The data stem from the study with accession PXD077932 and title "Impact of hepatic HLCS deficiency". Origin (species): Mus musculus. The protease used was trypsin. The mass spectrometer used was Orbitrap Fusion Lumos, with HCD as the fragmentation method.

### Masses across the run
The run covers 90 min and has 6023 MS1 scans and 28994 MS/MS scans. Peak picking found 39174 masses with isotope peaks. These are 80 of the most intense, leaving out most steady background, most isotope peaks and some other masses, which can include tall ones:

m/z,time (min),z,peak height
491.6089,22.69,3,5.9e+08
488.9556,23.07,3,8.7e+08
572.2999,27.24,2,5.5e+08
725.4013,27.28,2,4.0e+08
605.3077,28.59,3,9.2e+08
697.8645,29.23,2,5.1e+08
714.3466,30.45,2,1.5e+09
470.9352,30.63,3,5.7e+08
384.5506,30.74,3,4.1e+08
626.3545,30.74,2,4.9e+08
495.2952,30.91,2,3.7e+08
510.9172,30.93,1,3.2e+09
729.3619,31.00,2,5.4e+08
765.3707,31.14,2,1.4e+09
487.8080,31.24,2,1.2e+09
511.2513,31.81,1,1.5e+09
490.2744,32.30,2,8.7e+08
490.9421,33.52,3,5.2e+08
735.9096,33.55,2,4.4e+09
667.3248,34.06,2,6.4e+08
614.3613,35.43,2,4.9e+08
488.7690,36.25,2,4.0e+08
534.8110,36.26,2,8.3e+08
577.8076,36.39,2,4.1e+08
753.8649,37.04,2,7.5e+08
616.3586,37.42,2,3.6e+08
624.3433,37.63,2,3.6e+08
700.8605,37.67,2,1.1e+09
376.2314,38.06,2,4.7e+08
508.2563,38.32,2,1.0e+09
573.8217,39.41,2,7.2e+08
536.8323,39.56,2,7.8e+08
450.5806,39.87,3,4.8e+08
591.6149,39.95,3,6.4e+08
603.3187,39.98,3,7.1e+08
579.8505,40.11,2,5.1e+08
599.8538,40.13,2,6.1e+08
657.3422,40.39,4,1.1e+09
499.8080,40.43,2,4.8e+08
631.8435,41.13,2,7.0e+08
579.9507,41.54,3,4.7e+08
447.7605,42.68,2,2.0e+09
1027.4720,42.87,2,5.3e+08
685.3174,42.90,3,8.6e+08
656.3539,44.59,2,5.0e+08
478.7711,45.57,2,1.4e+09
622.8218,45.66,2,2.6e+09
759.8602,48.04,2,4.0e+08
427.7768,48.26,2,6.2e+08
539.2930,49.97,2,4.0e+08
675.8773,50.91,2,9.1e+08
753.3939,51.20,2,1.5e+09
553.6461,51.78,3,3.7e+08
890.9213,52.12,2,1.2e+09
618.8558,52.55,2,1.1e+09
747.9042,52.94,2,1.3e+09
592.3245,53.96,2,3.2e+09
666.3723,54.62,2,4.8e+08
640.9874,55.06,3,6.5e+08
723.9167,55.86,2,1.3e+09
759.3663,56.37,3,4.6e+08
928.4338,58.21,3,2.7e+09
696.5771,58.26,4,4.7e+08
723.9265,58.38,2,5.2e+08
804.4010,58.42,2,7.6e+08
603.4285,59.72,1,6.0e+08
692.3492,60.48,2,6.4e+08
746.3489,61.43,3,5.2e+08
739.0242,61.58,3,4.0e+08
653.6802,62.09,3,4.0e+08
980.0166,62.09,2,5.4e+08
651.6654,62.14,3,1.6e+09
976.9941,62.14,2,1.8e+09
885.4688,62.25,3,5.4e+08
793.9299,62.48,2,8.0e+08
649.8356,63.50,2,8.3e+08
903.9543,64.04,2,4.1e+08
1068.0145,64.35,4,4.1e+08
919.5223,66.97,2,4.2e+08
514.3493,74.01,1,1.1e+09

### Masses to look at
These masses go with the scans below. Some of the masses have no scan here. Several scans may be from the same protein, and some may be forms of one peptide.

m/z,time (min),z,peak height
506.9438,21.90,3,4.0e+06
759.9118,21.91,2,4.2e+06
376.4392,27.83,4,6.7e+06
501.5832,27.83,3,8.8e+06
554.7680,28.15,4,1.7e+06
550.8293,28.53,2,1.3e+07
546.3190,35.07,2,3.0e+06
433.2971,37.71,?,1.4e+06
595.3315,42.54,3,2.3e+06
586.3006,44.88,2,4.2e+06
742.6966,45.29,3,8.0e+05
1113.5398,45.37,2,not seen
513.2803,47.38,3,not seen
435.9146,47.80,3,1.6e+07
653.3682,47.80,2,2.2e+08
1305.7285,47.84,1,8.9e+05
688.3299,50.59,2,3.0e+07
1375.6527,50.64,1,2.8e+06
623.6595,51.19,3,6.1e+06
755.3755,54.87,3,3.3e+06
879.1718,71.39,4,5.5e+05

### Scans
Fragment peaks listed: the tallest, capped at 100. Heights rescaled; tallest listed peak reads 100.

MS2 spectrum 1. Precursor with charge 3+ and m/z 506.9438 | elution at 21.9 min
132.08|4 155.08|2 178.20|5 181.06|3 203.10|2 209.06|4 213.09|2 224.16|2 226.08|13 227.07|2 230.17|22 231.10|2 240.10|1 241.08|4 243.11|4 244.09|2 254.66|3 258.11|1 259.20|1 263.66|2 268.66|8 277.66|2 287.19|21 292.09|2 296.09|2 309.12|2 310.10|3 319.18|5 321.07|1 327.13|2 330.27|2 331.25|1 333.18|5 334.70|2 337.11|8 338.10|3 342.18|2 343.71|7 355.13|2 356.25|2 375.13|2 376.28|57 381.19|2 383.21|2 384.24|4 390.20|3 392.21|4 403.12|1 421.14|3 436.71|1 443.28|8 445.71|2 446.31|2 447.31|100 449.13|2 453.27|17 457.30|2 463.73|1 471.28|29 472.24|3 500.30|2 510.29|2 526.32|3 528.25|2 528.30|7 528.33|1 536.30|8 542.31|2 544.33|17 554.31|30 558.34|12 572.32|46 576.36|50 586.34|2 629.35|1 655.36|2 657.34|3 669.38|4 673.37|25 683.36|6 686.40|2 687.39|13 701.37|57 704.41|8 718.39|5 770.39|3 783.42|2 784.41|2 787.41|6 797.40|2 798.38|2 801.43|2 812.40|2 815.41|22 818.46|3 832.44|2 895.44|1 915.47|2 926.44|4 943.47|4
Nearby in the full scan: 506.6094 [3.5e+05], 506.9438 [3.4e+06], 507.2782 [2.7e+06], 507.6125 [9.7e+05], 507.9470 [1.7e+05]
Potential peptides:
#1 (tmt)-GPSTENQEAK(tmt) 99%
Protein: Golgi-specific brefeldin A-resistance guanine nucleotide exchange factor 1 (Gbf1, Q6DFZ1)
Fragment assignments:
203.10,int TE-CO
213.09,int TE-H2O
224.16,y(2)++
226.08,int EN-H2O
230.17,intact tag
231.10,int TE
240.10,int QE-H2O
243.11,int NQ
244.09,int EN
258.11,int QE
259.20,a(1)
287.19,b(1)
343.71,y(4)-H2O++
356.25,a(2)
376.28,y(1)
384.24,b(2)
443.28,a(3)
447.31,y(2)
453.27,b(3)-H2O
471.28,b(3)
544.33,a(4)
554.31,b(4)-H2O
558.34,y(3)-H2O
572.32,b(4)
576.36,y(3)
673.37,a(5)
683.36,b(5)-H2O
686.40,y(4)-H2O
687.39,y(4)-NH3
701.37,b(5)
704.41,y(4)
787.41,a(6)
797.40,b(6)-H2O
798.38,b(6)-NH3
801.43,y(5)-NH3
815.41,b(6)
818.46,y(5)
915.47,a(7)
926.44,b(7)-NH3
943.47,b(7)

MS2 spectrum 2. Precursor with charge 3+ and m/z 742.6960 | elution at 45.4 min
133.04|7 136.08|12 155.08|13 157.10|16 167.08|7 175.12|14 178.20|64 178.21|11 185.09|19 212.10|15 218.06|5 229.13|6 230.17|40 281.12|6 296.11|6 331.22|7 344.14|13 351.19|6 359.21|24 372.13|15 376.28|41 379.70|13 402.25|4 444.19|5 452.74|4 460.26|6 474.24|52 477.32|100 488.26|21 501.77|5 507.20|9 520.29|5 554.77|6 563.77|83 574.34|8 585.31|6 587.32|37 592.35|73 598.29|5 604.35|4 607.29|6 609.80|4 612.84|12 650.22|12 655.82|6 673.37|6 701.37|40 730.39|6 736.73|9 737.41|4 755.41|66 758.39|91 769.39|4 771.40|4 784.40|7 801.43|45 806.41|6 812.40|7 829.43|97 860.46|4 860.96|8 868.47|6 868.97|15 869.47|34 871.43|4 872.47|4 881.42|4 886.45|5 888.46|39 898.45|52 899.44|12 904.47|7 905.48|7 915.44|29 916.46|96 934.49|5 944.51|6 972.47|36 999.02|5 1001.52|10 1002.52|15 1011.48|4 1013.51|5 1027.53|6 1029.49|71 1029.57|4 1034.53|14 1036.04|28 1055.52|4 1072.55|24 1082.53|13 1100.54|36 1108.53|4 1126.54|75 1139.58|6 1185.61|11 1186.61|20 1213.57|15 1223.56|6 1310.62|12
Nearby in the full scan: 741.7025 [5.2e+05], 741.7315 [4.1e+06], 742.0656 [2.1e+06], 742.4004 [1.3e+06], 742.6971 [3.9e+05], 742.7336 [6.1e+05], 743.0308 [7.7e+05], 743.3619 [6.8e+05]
Potential peptides:
#1 (tmt)-EDLNGASPSPGGC(cam)YDTK(tmt) 99%
Protein: Phospholipase B-like 1 (Plbd1, Q8VCI0)
Fragment assignments:
133.04,immonium C(cam)
136.08,immonium Y
155.08,int PG
157.10,int SP-CO
167.08,int SP-H2O
185.09,int SP
212.10,int PGG
218.06,int GC(cam)
230.17,intact tag
331.22,a(1)
359.21,b(1)
372.13,int PGGC(cam)
376.28,y(1)
474.24,b(2)
477.32,y(2)
554.77,y(8)-H2O++
563.77,y(8)++
574.34,y(3)-H2O
587.32,b(3)
592.35,y(3)
598.29,y(9)-H2O++
607.29,y(9)++
650.22,int PGGC(cam)YD
655.82,y(10)++
673.37,a(4)
701.37,b(4)
730.39,a(5)
737.41,y(4)-H2O
755.41,y(4)
758.39,b(5)
801.43,a(6)
812.40,b(6)-NH3
829.43,b(6)
888.46,a(7)
898.45,b(7)-H2O
899.44,b(7)-NH3
915.44,y(5)
916.46,b(7)
972.47,y(6)
1011.48,y(7)-H2O
1013.51,b(8)
1029.49,y(7)
1072.55,a(9)
1082.53,b(9)-H2O
1100.54,b(9)
1108.53,y(8)-H2O
1126.54,y(8)
1213.57,y(9)
1310.62,y(10)

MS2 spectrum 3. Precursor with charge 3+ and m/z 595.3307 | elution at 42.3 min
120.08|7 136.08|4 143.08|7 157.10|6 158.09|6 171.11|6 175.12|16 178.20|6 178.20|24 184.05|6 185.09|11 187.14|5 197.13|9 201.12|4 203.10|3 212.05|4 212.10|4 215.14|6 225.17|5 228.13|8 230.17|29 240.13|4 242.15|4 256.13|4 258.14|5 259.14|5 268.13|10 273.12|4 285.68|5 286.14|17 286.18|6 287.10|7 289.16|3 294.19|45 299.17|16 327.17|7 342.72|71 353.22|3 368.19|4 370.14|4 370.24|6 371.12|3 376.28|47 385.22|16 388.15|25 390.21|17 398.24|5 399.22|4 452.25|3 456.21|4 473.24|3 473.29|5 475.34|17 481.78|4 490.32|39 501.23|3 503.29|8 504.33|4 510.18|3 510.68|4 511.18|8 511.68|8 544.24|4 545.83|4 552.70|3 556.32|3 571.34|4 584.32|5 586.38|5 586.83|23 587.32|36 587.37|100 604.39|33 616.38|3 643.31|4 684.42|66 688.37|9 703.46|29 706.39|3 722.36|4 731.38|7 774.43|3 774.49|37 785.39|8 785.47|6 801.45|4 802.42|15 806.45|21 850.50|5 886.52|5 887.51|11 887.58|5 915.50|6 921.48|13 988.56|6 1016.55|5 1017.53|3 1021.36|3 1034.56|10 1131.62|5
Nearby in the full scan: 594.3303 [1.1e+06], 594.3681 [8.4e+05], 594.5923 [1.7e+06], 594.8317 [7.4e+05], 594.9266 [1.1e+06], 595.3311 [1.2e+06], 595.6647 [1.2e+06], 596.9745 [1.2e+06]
Potential peptides:
#1 AAVGVTGNDITTPPNK(tmt) 99%
Protein: Microtubule-associated protein 4 (Map4, P27546)
Fragment assignments:
143.08,b(2)
228.13,int AVG
230.17,intact tag
240.13,int GVT-H2O
242.15,b(3)
258.14,int GVT
273.12,int TGN
285.68,y(3)-NH3++
287.10,int GND
294.19,y(3)++
299.17,b(4)
342.72,y(4)++
370.24,a(5)
376.28,y(1)
388.15,int TGND
398.24,b(5)
473.29,y(2)-NH3
490.32,y(2)
587.37,y(3)
684.42,y(4)
785.39,b(9)
785.47,y(5)
886.52,y(6)

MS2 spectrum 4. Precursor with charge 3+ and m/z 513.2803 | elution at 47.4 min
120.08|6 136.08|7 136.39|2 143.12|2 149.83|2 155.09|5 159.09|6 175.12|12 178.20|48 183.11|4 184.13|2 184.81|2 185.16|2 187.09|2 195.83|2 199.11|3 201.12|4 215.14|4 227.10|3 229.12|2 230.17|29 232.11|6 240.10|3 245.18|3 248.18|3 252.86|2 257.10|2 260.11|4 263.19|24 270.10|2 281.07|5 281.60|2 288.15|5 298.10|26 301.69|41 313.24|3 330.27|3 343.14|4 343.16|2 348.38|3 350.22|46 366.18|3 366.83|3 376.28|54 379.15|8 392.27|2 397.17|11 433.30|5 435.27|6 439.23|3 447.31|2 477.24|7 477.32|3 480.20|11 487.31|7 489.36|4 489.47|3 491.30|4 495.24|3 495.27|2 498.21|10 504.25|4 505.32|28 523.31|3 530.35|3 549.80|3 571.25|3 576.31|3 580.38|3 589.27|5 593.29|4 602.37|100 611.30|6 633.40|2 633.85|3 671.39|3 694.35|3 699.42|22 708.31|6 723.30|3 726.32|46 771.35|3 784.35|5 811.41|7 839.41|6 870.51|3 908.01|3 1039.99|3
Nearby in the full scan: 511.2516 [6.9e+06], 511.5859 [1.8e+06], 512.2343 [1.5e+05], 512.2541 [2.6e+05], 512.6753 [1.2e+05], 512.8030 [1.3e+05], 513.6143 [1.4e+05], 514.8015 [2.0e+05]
Potential peptides:
#1 HC(cam)VTLDLPPEK(tmt) 99%
Protein: Leucine-rich PPR motif-containing protein, mitochondrial (Lrpprc, Q6PB66)
Fragment assignments:
183.11,int VT-H2O
199.11,int PE-CO
201.12,int VT
215.14,int TL
227.10,int PE
229.12,int LD
230.17,intact tag
232.11,int C(cam)V-CO
260.11,int C(cam)V
270.10,a(2)
298.10,b(2)
301.69,y(3)++
350.22,y(4)++
376.28,y(1)
379.15,b(3)-H2O
397.17,b(3)
480.20,b(4)-H2O
487.31,y(2)-H2O
498.21,b(4)
505.32,y(2)
593.29,b(5)-H2O
602.37,y(3)
611.30,b(5)
699.42,y(4)
708.31,b(6)-H2O
726.32,b(6)
811.41,a(7)
839.41,b(7)

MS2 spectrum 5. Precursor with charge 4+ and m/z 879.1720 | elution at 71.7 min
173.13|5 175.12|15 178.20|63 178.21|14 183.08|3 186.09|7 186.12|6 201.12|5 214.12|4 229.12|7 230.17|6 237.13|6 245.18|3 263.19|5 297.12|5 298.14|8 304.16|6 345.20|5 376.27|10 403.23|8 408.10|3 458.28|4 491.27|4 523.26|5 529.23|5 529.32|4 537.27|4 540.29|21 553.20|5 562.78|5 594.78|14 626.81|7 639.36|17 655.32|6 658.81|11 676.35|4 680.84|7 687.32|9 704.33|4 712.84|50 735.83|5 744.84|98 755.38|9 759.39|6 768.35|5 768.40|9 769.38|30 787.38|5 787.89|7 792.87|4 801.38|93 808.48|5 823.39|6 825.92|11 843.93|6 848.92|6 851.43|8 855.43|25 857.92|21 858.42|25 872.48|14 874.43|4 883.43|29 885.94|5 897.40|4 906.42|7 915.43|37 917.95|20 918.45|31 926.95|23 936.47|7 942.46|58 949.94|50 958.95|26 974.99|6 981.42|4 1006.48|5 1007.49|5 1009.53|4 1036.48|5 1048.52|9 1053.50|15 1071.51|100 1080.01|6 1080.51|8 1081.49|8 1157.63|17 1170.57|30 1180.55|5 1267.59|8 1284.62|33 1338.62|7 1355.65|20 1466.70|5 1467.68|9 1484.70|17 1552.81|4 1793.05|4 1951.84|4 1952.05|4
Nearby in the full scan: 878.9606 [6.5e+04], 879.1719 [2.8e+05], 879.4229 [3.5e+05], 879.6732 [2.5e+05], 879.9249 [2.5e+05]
Potential peptides:
#1 (tmt)-DLAM(ox)M(ox)IHDQGDLIDSIEANVESSEVHVER 99%
Protein: Syntaxin-12 (Stx12, Q9ER00)
Fragment assignments:
173.13,int SI-CO
175.12,y(1)
186.09,int QG
186.12,int NV-CO
201.12,int SI
214.12,int NV
229.12,int DL
230.17,intact tag
237.13,int VH
304.16,y(2)
345.20,b(1)
403.23,y(3)
458.28,b(2)
523.26,y(4)-NH3
529.32,b(3)
537.27,b(7)++
540.29,y(4)
594.78,b(8)++
639.36,y(5)
658.81,b(9)++
676.35,b(4)
687.32,b(10)++
735.83,b(11)-H2O++
744.84,b(11)++
759.39,b(5)-CH4SO
768.40,y(6)
792.87,b(12)-NH3++
801.38,b(12)++
823.39,b(5)
848.92,b(13)-H2O++
855.43,y(7)
857.92,b(13)++
858.42,b(13)++ isotope
872.48,b(6)-CH4SO
906.42,b(14)-H2O++
915.43,b(14)++
936.47,b(6)
942.46,y(8)
949.94,b(15)-H2O++
958.95,b(15)++
1006.48,b(16)-H2O++
1009.53,b(7)-CH4SO
1053.50,y(9)-H2O
1071.51,y(9)
1080.01,b(17)++
1080.51,b(17)++ isotope
1170.57,y(10)
1267.59,y(11)-NH3
1284.62,y(11)
1338.62,y(12)-NH3
1355.65,y(12)
1466.70,y(13)-H2O
1467.68,y(13)-NH3
1484.70,y(13)

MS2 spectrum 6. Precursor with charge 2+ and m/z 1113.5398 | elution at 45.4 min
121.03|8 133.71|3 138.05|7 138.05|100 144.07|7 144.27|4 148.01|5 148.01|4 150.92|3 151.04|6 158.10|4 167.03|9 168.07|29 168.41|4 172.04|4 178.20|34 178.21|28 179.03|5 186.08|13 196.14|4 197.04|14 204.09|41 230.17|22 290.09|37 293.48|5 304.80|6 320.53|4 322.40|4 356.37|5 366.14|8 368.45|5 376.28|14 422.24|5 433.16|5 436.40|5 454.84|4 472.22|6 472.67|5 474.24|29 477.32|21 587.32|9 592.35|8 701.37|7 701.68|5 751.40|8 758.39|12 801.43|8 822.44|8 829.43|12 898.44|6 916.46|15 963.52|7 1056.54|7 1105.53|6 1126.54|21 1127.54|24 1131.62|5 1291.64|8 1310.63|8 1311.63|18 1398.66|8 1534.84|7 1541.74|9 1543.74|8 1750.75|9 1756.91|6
The same neutral mass as scan 2, at another charge and at about the same time. Shared peaks include that scan's b(5), b(6), b(7), y(1), y(2), y(3), y(8) and y(10).
Potential peptides:
#1 (tmt)-EDLNGASPSPGGC(cam)YDTK(tmt) 99%
Protein: Phospholipase B-like 1 (Plbd1, Q8VCI0)
Fragment assignments:
230.17,intact tag
376.28,y(1)
474.24,b(2)
477.32,y(2)
587.32,b(3)
592.35,y(3)
701.37,b(4)
758.39,b(5)
801.43,a(6)
829.43,b(6)
898.44,b(7)-H2O
916.46,b(7)
1126.54,y(8)
1127.54,y(8) isotope
1310.63,y(10)
1311.63,b(12)

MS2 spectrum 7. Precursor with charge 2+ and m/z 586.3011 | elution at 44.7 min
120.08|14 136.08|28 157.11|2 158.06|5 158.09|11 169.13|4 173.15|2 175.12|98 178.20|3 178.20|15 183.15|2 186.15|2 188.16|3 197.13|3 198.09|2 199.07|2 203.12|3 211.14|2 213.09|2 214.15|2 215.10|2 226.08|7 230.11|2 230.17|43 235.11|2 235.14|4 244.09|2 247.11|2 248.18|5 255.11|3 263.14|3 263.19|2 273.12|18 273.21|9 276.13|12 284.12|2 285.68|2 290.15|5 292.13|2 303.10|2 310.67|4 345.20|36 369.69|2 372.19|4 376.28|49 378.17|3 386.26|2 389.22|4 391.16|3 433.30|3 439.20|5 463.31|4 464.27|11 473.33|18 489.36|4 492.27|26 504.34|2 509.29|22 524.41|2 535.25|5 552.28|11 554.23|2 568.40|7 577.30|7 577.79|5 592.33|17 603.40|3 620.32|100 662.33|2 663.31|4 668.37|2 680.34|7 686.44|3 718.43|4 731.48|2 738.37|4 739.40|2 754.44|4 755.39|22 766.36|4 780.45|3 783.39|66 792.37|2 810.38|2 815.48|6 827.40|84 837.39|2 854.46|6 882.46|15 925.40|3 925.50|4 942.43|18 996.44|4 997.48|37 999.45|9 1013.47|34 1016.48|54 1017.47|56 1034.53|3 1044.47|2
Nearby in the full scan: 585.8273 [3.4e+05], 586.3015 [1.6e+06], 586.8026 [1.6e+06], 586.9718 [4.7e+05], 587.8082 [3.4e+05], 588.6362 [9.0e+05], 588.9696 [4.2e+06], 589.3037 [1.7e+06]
Potential peptides:
#1 (tmt)-DFQYVDR 99%
Protein: Epsin-1 (Epn1, Q80VP1)
Fragment assignments:
120.08,immonium F
136.08,immonium Y
157.11,y(1)-H2O
158.09,y(1)-NH3
175.12,y(1)
215.10,int VD
230.17,intact tag
235.14,int YV-CO
263.14,int YV
273.12,y(2)-NH3
276.13,int FQ
290.15,y(2)
292.13,int QY
345.20,b(1)
372.19,y(3)-NH3
378.17,int YVD
389.22,y(3)
439.20,int FQY
464.27,a(2)
492.27,b(2)
535.25,y(4)-NH3
552.28,y(4)
577.30,precursor-H2O++
577.79,precursor-NH3++
592.33,a(3)
620.32,b(3)
662.33,y(5)-H2O
663.31,y(5)-NH3
680.34,y(5)
755.39,a(4)
766.36,b(4)-NH3
783.39,b(4)
810.38,y(6)-NH3
827.40,y(6)
854.46,a(5)
882.46,b(5)
997.48,b(6)

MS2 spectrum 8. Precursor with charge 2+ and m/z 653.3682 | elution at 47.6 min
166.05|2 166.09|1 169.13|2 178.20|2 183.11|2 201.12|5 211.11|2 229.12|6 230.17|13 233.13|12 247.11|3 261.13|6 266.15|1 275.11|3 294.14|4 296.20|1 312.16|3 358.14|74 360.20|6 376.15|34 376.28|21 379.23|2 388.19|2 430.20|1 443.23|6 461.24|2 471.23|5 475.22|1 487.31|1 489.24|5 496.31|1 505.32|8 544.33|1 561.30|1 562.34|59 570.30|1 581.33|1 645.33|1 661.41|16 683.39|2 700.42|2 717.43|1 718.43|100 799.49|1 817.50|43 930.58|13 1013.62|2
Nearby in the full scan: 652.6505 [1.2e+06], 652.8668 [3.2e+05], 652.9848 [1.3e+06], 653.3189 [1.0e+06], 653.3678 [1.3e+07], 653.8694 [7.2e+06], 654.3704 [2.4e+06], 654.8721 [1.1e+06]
Potential peptides:
#1 EVM(ox)IVGVGEK(tmt) 99%
Protein: ATP synthase F(1) complex subunit gamma, mitochondrial (Atp5f1c, Q91VR2)
Fragment assignments:
201.12,a(2)
211.11,b(2)-H2O
229.12,b(2)
230.17,intact tag
233.13,int M(ox)I-CO
247.11,int VM(ox)
261.13,int M(ox)I
312.16,b(3)-CH4SO
358.14,b(3)-H2O
360.20,int VM(ox)I
376.15,b(3)
376.28,y(1)
461.24,a(4)
471.23,b(4)-H2O
487.31,y(2)-H2O
489.24,b(4)
505.32,y(2)
544.33,y(3)-H2O
562.34,y(3)
570.30,b(5)-H2O
581.33,b(6)-CH4SO
645.33,b(6)
661.41,y(4)
700.42,y(5)-H2O
718.43,y(5)
799.49,y(6)-H2O
817.50,y(6)
930.58,y(7)
1013.62,y(8)-CH4SO

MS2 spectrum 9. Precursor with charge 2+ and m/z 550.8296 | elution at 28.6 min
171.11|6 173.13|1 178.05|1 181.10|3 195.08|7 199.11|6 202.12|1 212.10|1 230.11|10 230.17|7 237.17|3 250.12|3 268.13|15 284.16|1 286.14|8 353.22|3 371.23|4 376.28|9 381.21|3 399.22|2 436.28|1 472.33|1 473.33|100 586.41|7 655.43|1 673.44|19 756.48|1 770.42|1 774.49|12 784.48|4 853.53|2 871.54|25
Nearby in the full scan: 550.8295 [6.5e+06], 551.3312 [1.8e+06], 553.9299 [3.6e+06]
Potential peptides:
#1 TQPTSLPK(tmt) 99%
Protein: Microtubule-associated protein 4 (Map4, P27546)
Fragment assignments:
171.11,int PT-CO
181.10,int PT-H2O
199.11,int PT
202.12,a(2)
212.10,b(2)-H2O
230.11,b(2)
230.17,intact tag
268.13,int PTS-H2O
286.14,int PTS
376.28,y(1)
399.22,int PTSL
436.28,y(6)++
473.33,y(2)
586.41,y(3)
655.43,y(4)-H2O
673.44,y(4)
756.48,y(5)-H2O
774.49,y(5)
853.53,y(6)-H2O
871.54,y(6)

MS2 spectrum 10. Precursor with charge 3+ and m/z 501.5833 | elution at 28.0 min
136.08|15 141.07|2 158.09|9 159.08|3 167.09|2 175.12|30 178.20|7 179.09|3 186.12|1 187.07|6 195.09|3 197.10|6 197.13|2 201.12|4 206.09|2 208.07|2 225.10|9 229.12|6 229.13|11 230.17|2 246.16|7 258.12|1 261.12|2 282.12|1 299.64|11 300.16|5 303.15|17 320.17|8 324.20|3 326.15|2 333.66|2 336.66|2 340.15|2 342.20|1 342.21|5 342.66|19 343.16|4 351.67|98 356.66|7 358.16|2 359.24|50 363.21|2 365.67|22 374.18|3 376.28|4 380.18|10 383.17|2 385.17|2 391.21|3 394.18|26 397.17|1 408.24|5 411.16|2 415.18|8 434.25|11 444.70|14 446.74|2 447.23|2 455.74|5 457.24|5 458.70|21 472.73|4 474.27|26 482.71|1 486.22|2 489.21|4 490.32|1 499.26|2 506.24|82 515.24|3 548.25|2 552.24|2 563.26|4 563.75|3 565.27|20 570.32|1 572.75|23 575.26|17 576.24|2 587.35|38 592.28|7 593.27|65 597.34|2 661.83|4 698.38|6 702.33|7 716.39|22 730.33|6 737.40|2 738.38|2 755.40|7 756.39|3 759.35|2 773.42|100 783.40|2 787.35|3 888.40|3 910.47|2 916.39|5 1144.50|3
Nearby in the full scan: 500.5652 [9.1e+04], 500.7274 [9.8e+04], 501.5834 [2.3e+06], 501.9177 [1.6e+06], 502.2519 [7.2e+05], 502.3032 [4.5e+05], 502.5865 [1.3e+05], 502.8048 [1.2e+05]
Potential peptides:
#1 YRADSHGELDLAR 99%
Protein: Acyl-coenzyme A thioesterase 1 (Acot1, O55137) (or a close relative)
Fragment assignments:
136.08,immonium Y
158.09,y(1)-NH3
159.08,int AD-CO
167.09,int HG-CO
175.12,y(1)
187.07,int AD
195.09,int HG
197.10,int SH-CO
201.12,int LD-CO
225.10,int SH
229.12,int LD
229.13,y(2)-NH3
246.16,y(2)
282.12,int SHG
300.16,int GEL
303.15,b(2)-NH3
320.17,b(2)
340.15,int ELD-H2O
342.20,int LDL
342.21,y(3)-NH3
356.66,b(6)-H2O++
358.16,int ELD
359.24,y(3)
363.21,a(3)
365.67,b(6)++
374.18,b(3)-NH3
385.17,b(7)-H2O++
391.21,b(3)
394.18,b(7)++
411.16,int ADSH
415.18,int GELD
446.74,y(8)-H2O++
447.23,y(8)-NH3++
455.74,y(8)++
457.24,y(4)-NH3
458.70,b(8)++
474.27,y(4)
489.21,b(4)-NH3
499.26,y(9)++
506.24,b(4)
515.24,b(9)++
563.75,b(10)-H2O++
565.27,a(5)
570.32,y(5)-NH3
572.75,b(10)++
575.26,b(5)-H2O
576.24,b(5)-NH3
587.35,y(5)
592.28,y(11)++
593.27,b(5)
661.83,y(12)-NH3++
698.38,y(6)-H2O
702.33,a(6)
716.39,y(6)
730.33,b(6)
755.40,y(7)-H2O
756.39,y(7)-NH3
759.35,a(7)
773.42,y(7)
787.35,b(7)
888.40,a(8)
910.47,y(8)
916.39,b(8)
1144.50,b(10)

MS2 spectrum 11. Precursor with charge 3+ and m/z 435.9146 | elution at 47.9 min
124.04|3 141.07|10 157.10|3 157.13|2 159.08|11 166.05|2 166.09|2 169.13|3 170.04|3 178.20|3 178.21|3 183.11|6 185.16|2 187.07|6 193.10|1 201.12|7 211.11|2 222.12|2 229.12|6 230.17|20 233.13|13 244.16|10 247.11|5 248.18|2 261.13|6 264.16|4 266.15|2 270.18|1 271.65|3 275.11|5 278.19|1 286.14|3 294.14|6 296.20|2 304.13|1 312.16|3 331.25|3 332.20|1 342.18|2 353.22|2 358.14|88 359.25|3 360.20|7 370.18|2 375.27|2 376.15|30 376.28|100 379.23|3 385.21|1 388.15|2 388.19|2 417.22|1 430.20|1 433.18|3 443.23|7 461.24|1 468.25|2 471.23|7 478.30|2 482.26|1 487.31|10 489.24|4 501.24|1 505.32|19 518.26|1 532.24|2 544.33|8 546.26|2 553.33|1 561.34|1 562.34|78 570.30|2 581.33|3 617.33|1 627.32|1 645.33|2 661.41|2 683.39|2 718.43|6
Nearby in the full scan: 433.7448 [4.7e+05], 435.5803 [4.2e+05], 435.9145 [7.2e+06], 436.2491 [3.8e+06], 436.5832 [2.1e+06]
Same neutral mass as scan 8, at another charge and at about the same time. The peaks in common include scan 8's b(3), b(4), b(6), y(1), y(2), y(3), y(4) and y(5).
Potential peptides:
#1 EVM(ox)IVGVGEK(tmt) 99%
Protein: ATP synthase F(1) complex subunit gamma, mitochondrial (Atp5f1c, Q91VR2)
Fragment assignments:
157.10,int VG
159.08,int GE-CO
187.07,int GE
201.12,a(2)
211.11,b(2)-H2O
229.12,b(2)
230.17,intact tag
233.13,int M(ox)I-CO
244.16,y(2)-H2O++
247.11,int VM(ox)
261.13,int M(ox)I
270.18,int IVG
286.14,int VGE
312.16,b(3)-CH4SO
358.14,b(3)-H2O
359.25,y(1)-NH3
360.20,int VM(ox)I
376.15,b(3)
376.28,y(1)
417.22,int M(ox)IVG
461.24,a(4)
471.23,b(4)-H2O
487.31,y(2)-H2O
489.24,b(4)
505.32,y(2)
544.33,y(3)-H2O
562.34,y(3)
570.30,b(5)-H2O
581.33,b(6)-CH4SO
617.33,a(6)
627.32,b(6)-H2O
645.33,b(6)
661.41,y(4)
718.43,y(5)

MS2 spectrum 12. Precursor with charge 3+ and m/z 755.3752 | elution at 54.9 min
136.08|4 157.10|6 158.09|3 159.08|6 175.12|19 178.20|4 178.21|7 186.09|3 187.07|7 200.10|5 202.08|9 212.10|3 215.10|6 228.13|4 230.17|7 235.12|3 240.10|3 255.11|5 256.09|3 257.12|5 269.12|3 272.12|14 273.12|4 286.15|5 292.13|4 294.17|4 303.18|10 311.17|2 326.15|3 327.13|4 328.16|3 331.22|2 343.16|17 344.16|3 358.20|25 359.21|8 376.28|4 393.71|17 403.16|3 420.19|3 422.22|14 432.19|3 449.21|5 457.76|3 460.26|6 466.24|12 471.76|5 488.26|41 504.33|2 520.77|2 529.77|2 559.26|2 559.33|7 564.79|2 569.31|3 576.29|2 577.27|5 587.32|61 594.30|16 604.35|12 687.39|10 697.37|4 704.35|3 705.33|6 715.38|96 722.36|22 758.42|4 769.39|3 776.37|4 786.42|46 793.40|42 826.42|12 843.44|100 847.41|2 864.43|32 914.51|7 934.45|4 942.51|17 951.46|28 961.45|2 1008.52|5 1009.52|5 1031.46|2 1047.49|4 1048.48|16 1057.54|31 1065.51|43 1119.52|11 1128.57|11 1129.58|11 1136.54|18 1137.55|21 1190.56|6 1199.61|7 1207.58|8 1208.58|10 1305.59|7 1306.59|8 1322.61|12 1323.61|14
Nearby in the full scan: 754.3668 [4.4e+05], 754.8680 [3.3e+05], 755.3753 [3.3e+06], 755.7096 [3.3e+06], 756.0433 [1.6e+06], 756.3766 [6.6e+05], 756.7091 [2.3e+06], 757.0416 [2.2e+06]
Potential peptides:
#1 (tmt)-EEVQAGVDAANSAAQQYQR 99%
Protein: Ras GTPase-activating-like protein IQGAP1 (Iqgap1, Q9JKF1)
Fragment assignments:
136.08,immonium Y
157.10,int GV
158.09,y(1)-NH3
159.08,int SA
175.12,y(1)
186.09,int AN
187.07,int DA
200.10,int QA
202.08,int NS
215.10,int VD
228.13,int VQ
230.17,intact tag
255.11,int ANS-H2O
257.12,int QQ
272.12,int GVD
273.12,int ANS
286.15,y(2)-NH3
292.13,int QY
303.18,y(2)
328.16,int AQQ
331.22,a(1)
343.16,int AGVD
344.16,int AANS
359.21,b(1)
420.19,int QQY
449.21,y(3)-NH3
460.26,a(2)
466.24,y(3)
488.26,b(2)
559.33,a(3)
569.31,b(3)-H2O
576.29,y(4)-H2O
577.27,y(4)-NH3
587.32,b(3)
594.30,y(4)
687.39,a(4)
697.37,b(4)-H2O
705.33,y(5)-NH3
715.38,b(4)
722.36,y(5)
758.42,a(5)
769.39,b(5)-NH3
776.37,y(6)-NH3
786.42,b(5)
793.40,y(6)
826.42,b(6)-NH3
843.44,b(6)
847.41,y(7)-NH3
864.43,y(7)
914.51,a(7)
942.51,b(7)
951.46,y(8)
1047.49,y(9)-H2O
1048.48,y(9)-NH3
1057.54,b(8)
1065.51,y(9)
1119.52,y(10)-NH3
1128.57,b(9)
1129.58,b(9) isotope
1136.54,y(10)
1137.55,y(10) isotope
1190.56,y(11)-NH3
1199.61,b(10)
1207.58,y(11)
1208.58,y(11) isotope
1305.59,y(12)-NH3
1306.59,y(12)-NH3 isotope
1322.61,y(12)
1323.61,y(12) isotope

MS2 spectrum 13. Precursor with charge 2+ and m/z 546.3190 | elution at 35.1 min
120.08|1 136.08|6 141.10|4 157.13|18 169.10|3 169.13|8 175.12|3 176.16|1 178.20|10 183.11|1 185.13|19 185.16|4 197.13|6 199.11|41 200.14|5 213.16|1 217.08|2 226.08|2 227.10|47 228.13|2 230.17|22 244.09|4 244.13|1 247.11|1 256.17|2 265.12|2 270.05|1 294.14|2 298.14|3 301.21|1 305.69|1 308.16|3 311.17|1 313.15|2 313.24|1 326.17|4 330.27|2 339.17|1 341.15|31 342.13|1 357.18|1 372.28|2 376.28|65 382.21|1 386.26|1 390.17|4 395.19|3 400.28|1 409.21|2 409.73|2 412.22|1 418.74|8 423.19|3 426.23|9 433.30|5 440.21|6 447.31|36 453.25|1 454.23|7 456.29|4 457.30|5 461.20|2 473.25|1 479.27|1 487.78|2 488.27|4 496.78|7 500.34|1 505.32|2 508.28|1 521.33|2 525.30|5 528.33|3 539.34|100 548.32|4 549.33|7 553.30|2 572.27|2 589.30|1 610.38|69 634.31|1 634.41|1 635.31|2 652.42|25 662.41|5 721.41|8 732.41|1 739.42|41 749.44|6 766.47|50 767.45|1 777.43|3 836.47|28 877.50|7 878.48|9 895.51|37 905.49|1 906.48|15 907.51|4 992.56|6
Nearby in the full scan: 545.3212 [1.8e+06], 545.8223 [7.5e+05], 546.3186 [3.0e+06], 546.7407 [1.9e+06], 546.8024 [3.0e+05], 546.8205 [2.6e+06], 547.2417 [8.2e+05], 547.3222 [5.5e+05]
Potential peptides:
#1 VPENIYK(tmt) 99%
Protein: Leucine-rich PPR motif-containing protein, mitochondrial (Lrpprc, Q6PB66)
Fragment assignments:
136.08,immonium Y
169.13,a(2)
197.13,b(2)
230.17,intact tag
308.16,b(3)-H2O
326.17,b(3)
339.17,int ENI-H2O
341.15,int PEN
357.18,int ENI
376.28,y(1)
412.22,a(4)
423.19,b(4)-NH3
440.21,b(4)
454.23,int PENI
487.78,y(6)-H2O++
488.27,y(6)-NH3++
496.78,y(6)++
521.33,y(2)-H2O
525.30,a(5)
539.34,y(2)
553.30,b(5)
634.41,y(3)-H2O
652.42,y(3)
749.44,y(4)-NH3
766.47,y(4)
877.50,y(5)-H2O
878.48,y(5)-NH3
895.51,y(5)
992.56,y(6)

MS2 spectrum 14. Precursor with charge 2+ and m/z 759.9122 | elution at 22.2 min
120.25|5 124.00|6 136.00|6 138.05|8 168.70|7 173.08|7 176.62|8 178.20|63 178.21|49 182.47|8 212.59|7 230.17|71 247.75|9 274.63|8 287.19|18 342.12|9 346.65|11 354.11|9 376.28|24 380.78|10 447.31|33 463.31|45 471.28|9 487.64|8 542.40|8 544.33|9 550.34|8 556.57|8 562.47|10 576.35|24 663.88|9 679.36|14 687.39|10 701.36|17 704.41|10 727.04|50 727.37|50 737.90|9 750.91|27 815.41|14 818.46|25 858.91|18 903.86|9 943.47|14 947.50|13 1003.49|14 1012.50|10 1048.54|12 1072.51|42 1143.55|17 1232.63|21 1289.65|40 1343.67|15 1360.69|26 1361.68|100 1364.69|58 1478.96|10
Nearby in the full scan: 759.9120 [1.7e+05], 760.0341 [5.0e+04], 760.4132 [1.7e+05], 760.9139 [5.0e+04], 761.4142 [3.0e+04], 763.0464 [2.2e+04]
The same neutral mass as scan 1, at another charge and at about the same time. Shared peaks include scan 1's b(5), b(6), b(7), y(1), y(2), y(3), y(4) and y(5).
Potential peptides:
#1 (tmt)-GPSTENQEAK(tmt) 99%
Protein: Golgi-specific brefeldin A-resistance guanine nucleotide exchange factor 1 (Gbf1, Q6DFZ1)
Fragment assignments:
230.17,intact tag
287.19,b(1)
376.28,y(1)
447.31,y(2)
471.28,b(3)
576.35,y(3)
687.39,y(4)-NH3
701.36,b(5)
704.41,y(4)
750.91,precursor-H2O++
815.41,b(6)
818.46,y(5)
943.47,b(7)
947.50,y(6)
1048.54,y(7)
1072.51,b(8)
1143.55,b(9)
1232.63,y(9)

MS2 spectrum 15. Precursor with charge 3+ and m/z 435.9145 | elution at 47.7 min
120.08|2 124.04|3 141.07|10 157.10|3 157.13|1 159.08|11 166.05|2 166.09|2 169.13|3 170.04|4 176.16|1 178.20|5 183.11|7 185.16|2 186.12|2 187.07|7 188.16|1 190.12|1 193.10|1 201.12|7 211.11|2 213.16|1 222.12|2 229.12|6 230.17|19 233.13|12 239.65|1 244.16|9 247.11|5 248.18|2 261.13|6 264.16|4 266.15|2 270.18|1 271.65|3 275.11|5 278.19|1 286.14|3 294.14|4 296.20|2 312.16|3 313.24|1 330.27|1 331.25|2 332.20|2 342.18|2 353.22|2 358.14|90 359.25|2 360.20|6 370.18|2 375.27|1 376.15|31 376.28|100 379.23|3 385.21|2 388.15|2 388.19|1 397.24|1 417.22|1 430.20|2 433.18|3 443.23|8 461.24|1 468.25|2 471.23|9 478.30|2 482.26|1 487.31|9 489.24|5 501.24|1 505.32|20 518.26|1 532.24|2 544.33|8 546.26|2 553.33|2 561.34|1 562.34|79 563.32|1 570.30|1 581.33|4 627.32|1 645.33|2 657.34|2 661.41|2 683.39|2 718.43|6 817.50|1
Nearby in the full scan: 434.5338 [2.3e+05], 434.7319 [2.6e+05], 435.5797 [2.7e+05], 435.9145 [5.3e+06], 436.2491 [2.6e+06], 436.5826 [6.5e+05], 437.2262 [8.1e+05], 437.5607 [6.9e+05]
Same neutral mass as scan 8, at another charge and at about the same time. The peaks in common include that scan's b(4), b(6), y(1), y(2), y(3), y(4), y(5) and y(6).
Potential peptides:
#1 EVM(ox)IVGVGEK(tmt) 99%
Protein: ATP synthase F(1) complex subunit gamma, mitochondrial (Atp5f1c, Q91VR2)
Fragment assignments:
157.10,int VG
159.08,int GE-CO
185.16,int IV-CO
187.07,int GE
201.12,a(2)
211.11,b(2)-H2O
213.16,int IV
229.12,b(2)
230.17,intact tag
233.13,int M(ox)I-CO
244.16,y(2)-H2O++
247.11,int VM(ox)
261.13,int M(ox)I
270.18,int IVG
286.14,int VGE
312.16,b(3)-CH4SO
358.14,b(3)-H2O
359.25,y(1)-NH3
360.20,int VM(ox)I
376.15,b(3)
376.28,y(1)
417.22,int M(ox)IVG
461.24,a(4)
471.23,b(4)-H2O
487.31,y(2)-H2O
489.24,b(4)
505.32,y(2)
544.33,y(3)-H2O
562.34,y(3)
570.30,b(5)-H2O
581.33,b(6)-CH4SO
627.32,b(6)-H2O
645.33,b(6)
661.41,y(4)
718.43,y(5)
817.50,y(6)

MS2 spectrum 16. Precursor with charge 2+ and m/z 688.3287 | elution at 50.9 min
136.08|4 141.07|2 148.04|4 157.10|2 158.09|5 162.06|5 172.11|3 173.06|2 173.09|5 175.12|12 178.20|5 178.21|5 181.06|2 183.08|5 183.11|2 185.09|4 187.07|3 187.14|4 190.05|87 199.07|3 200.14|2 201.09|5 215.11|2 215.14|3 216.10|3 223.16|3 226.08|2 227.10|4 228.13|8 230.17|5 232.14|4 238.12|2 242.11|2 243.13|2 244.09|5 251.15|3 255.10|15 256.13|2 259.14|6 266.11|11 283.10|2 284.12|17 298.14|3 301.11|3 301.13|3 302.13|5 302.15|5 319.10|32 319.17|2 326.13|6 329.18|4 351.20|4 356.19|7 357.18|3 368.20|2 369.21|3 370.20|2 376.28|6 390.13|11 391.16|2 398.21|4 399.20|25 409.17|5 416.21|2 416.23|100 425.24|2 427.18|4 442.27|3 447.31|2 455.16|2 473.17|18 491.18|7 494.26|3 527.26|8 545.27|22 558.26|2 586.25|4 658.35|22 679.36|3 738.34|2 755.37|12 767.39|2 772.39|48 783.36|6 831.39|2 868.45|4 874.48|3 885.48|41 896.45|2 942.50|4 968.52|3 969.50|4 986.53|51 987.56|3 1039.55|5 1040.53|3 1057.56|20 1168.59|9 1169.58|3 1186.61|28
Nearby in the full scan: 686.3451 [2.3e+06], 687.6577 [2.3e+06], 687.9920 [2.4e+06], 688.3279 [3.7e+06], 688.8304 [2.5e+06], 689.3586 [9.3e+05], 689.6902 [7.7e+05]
Potential peptides:
#1 (ac)-M(ox)EATLNLEPSGR 99%
Protein: Acyl-coenzyme A thioesterase 1 (Acot1, O55137)
Fragment assignments:
157.10,int PS-CO
158.09,y(1)-NH3
162.06,a(1)
173.09,int AT
175.12,y(1)
183.08,int EA-H2O
185.09,int PS
187.14,int TL-CO
190.05,b(1)
200.14,int LN-CO
201.09,int EA
215.11,y(2)-NH3
215.14,int TL
227.10,int EP
228.13,int LN
232.14,y(2)
242.11,int PSG
243.13,int LE
255.10,b(2)-CH4SO
284.12,int EAT-H2O
302.13,int EAT
302.15,y(3)-NH3
319.10,b(2)
319.17,y(3)
326.13,b(3)-CH4SO
329.18,int TLN
357.18,int NLE
390.13,b(3)
398.21,y(4)-H2O
399.20,y(4)-NH3
416.23,y(4)
427.18,b(4)-CH4SO
442.27,int TLNL
473.17,b(4)-H2O
491.18,b(4)
527.26,y(5)-H2O
545.27,y(5)
586.25,b(5)-H2O
658.35,y(6)
755.37,y(7)-NH3
767.39,b(7)-CH4SO
772.39,y(7)
831.39,b(7)
868.45,y(8)-NH3
885.48,y(8)
968.52,y(9)-H2O
969.50,y(9)-NH3
986.53,y(9)
1039.55,y(10)-H2O
1040.53,y(10)-NH3
1057.56,y(10)
1168.59,y(11)-H2O
1169.58,y(11)-NH3
1186.61,y(11)

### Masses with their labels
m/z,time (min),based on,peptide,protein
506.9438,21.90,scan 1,(tmt)-GPSTENQEAK(tmt),Gbf1
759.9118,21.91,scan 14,(tmt)-GPSTENQEAK(tmt),Gbf1
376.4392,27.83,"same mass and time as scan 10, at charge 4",YRADSHGELDLAR,Acot1 (or a close relative)
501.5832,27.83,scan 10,YRADSHGELDLAR,Acot1 (or a close relative)
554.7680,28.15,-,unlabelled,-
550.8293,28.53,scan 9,TQPTSLPK(tmt),Map4
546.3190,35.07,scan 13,VPENIYK(tmt),Lrpprc
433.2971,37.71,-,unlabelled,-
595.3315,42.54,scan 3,AAVGVTGNDITTPPNK(tmt),Map4
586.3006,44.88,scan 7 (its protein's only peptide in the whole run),(tmt)-DFQYVDR,Epn1 (rests on one peptide)
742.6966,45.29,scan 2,(tmt)-EDLNGASPSPGGC(cam)YDTK(tmt),Plbd1
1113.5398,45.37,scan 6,(tmt)-EDLNGASPSPGGC(cam)YDTK(tmt),Plbd1
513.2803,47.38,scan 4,HC(cam)VTLDLPPEK(tmt),Lrpprc
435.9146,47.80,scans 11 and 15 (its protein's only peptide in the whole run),EVM(ox)IVGVGEK(tmt),Atp5f1c (rests on one peptide)
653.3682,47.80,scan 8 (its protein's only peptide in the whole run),EVM(ox)IVGVGEK(tmt),Atp5f1c (rests on one peptide)
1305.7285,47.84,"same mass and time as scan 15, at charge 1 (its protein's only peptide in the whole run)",EVM(ox)IVGVGEK(tmt),Atp5f1c (rests on one peptide)
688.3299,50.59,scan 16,(ac)-M(ox)EATLNLEPSGR,Acot1
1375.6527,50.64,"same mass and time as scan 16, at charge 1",(ac)-M(ox)EATLNLEPSGR,Acot1
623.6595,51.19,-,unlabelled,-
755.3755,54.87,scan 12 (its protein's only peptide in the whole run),(tmt)-EEVQAGVDAANSAAQQYQR,Iqgap1 (rests on one peptide)
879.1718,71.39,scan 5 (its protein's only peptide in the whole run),(tmt)-DLAM(ox)M(ox)IHDQGDLIDSIEANVESSEVHVER,Stx12 (rests on one peptide)

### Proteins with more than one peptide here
- Scans 3 and 9: 2 peptides of Microtubule-associated protein 4 (Map4, P27546). These scans cover residues 647-662 and 690-697 of its 1125 residues.
- Scans 4 and 13: 2 peptides of Leucine-rich PPR motif-containing protein, mitochondrial (Lrpprc, Q6PB66). These scans cover residues 378-388 and 617-623 of its 1392 residues.
- Scans 10 and 16: 2 peptides of Acyl-coenzyme A thioesterase 1 (Acot1, O55137). These scans cover residues 1-12 and 52-64 of its 419 residues. 1 of the peptides could also come from a close relative.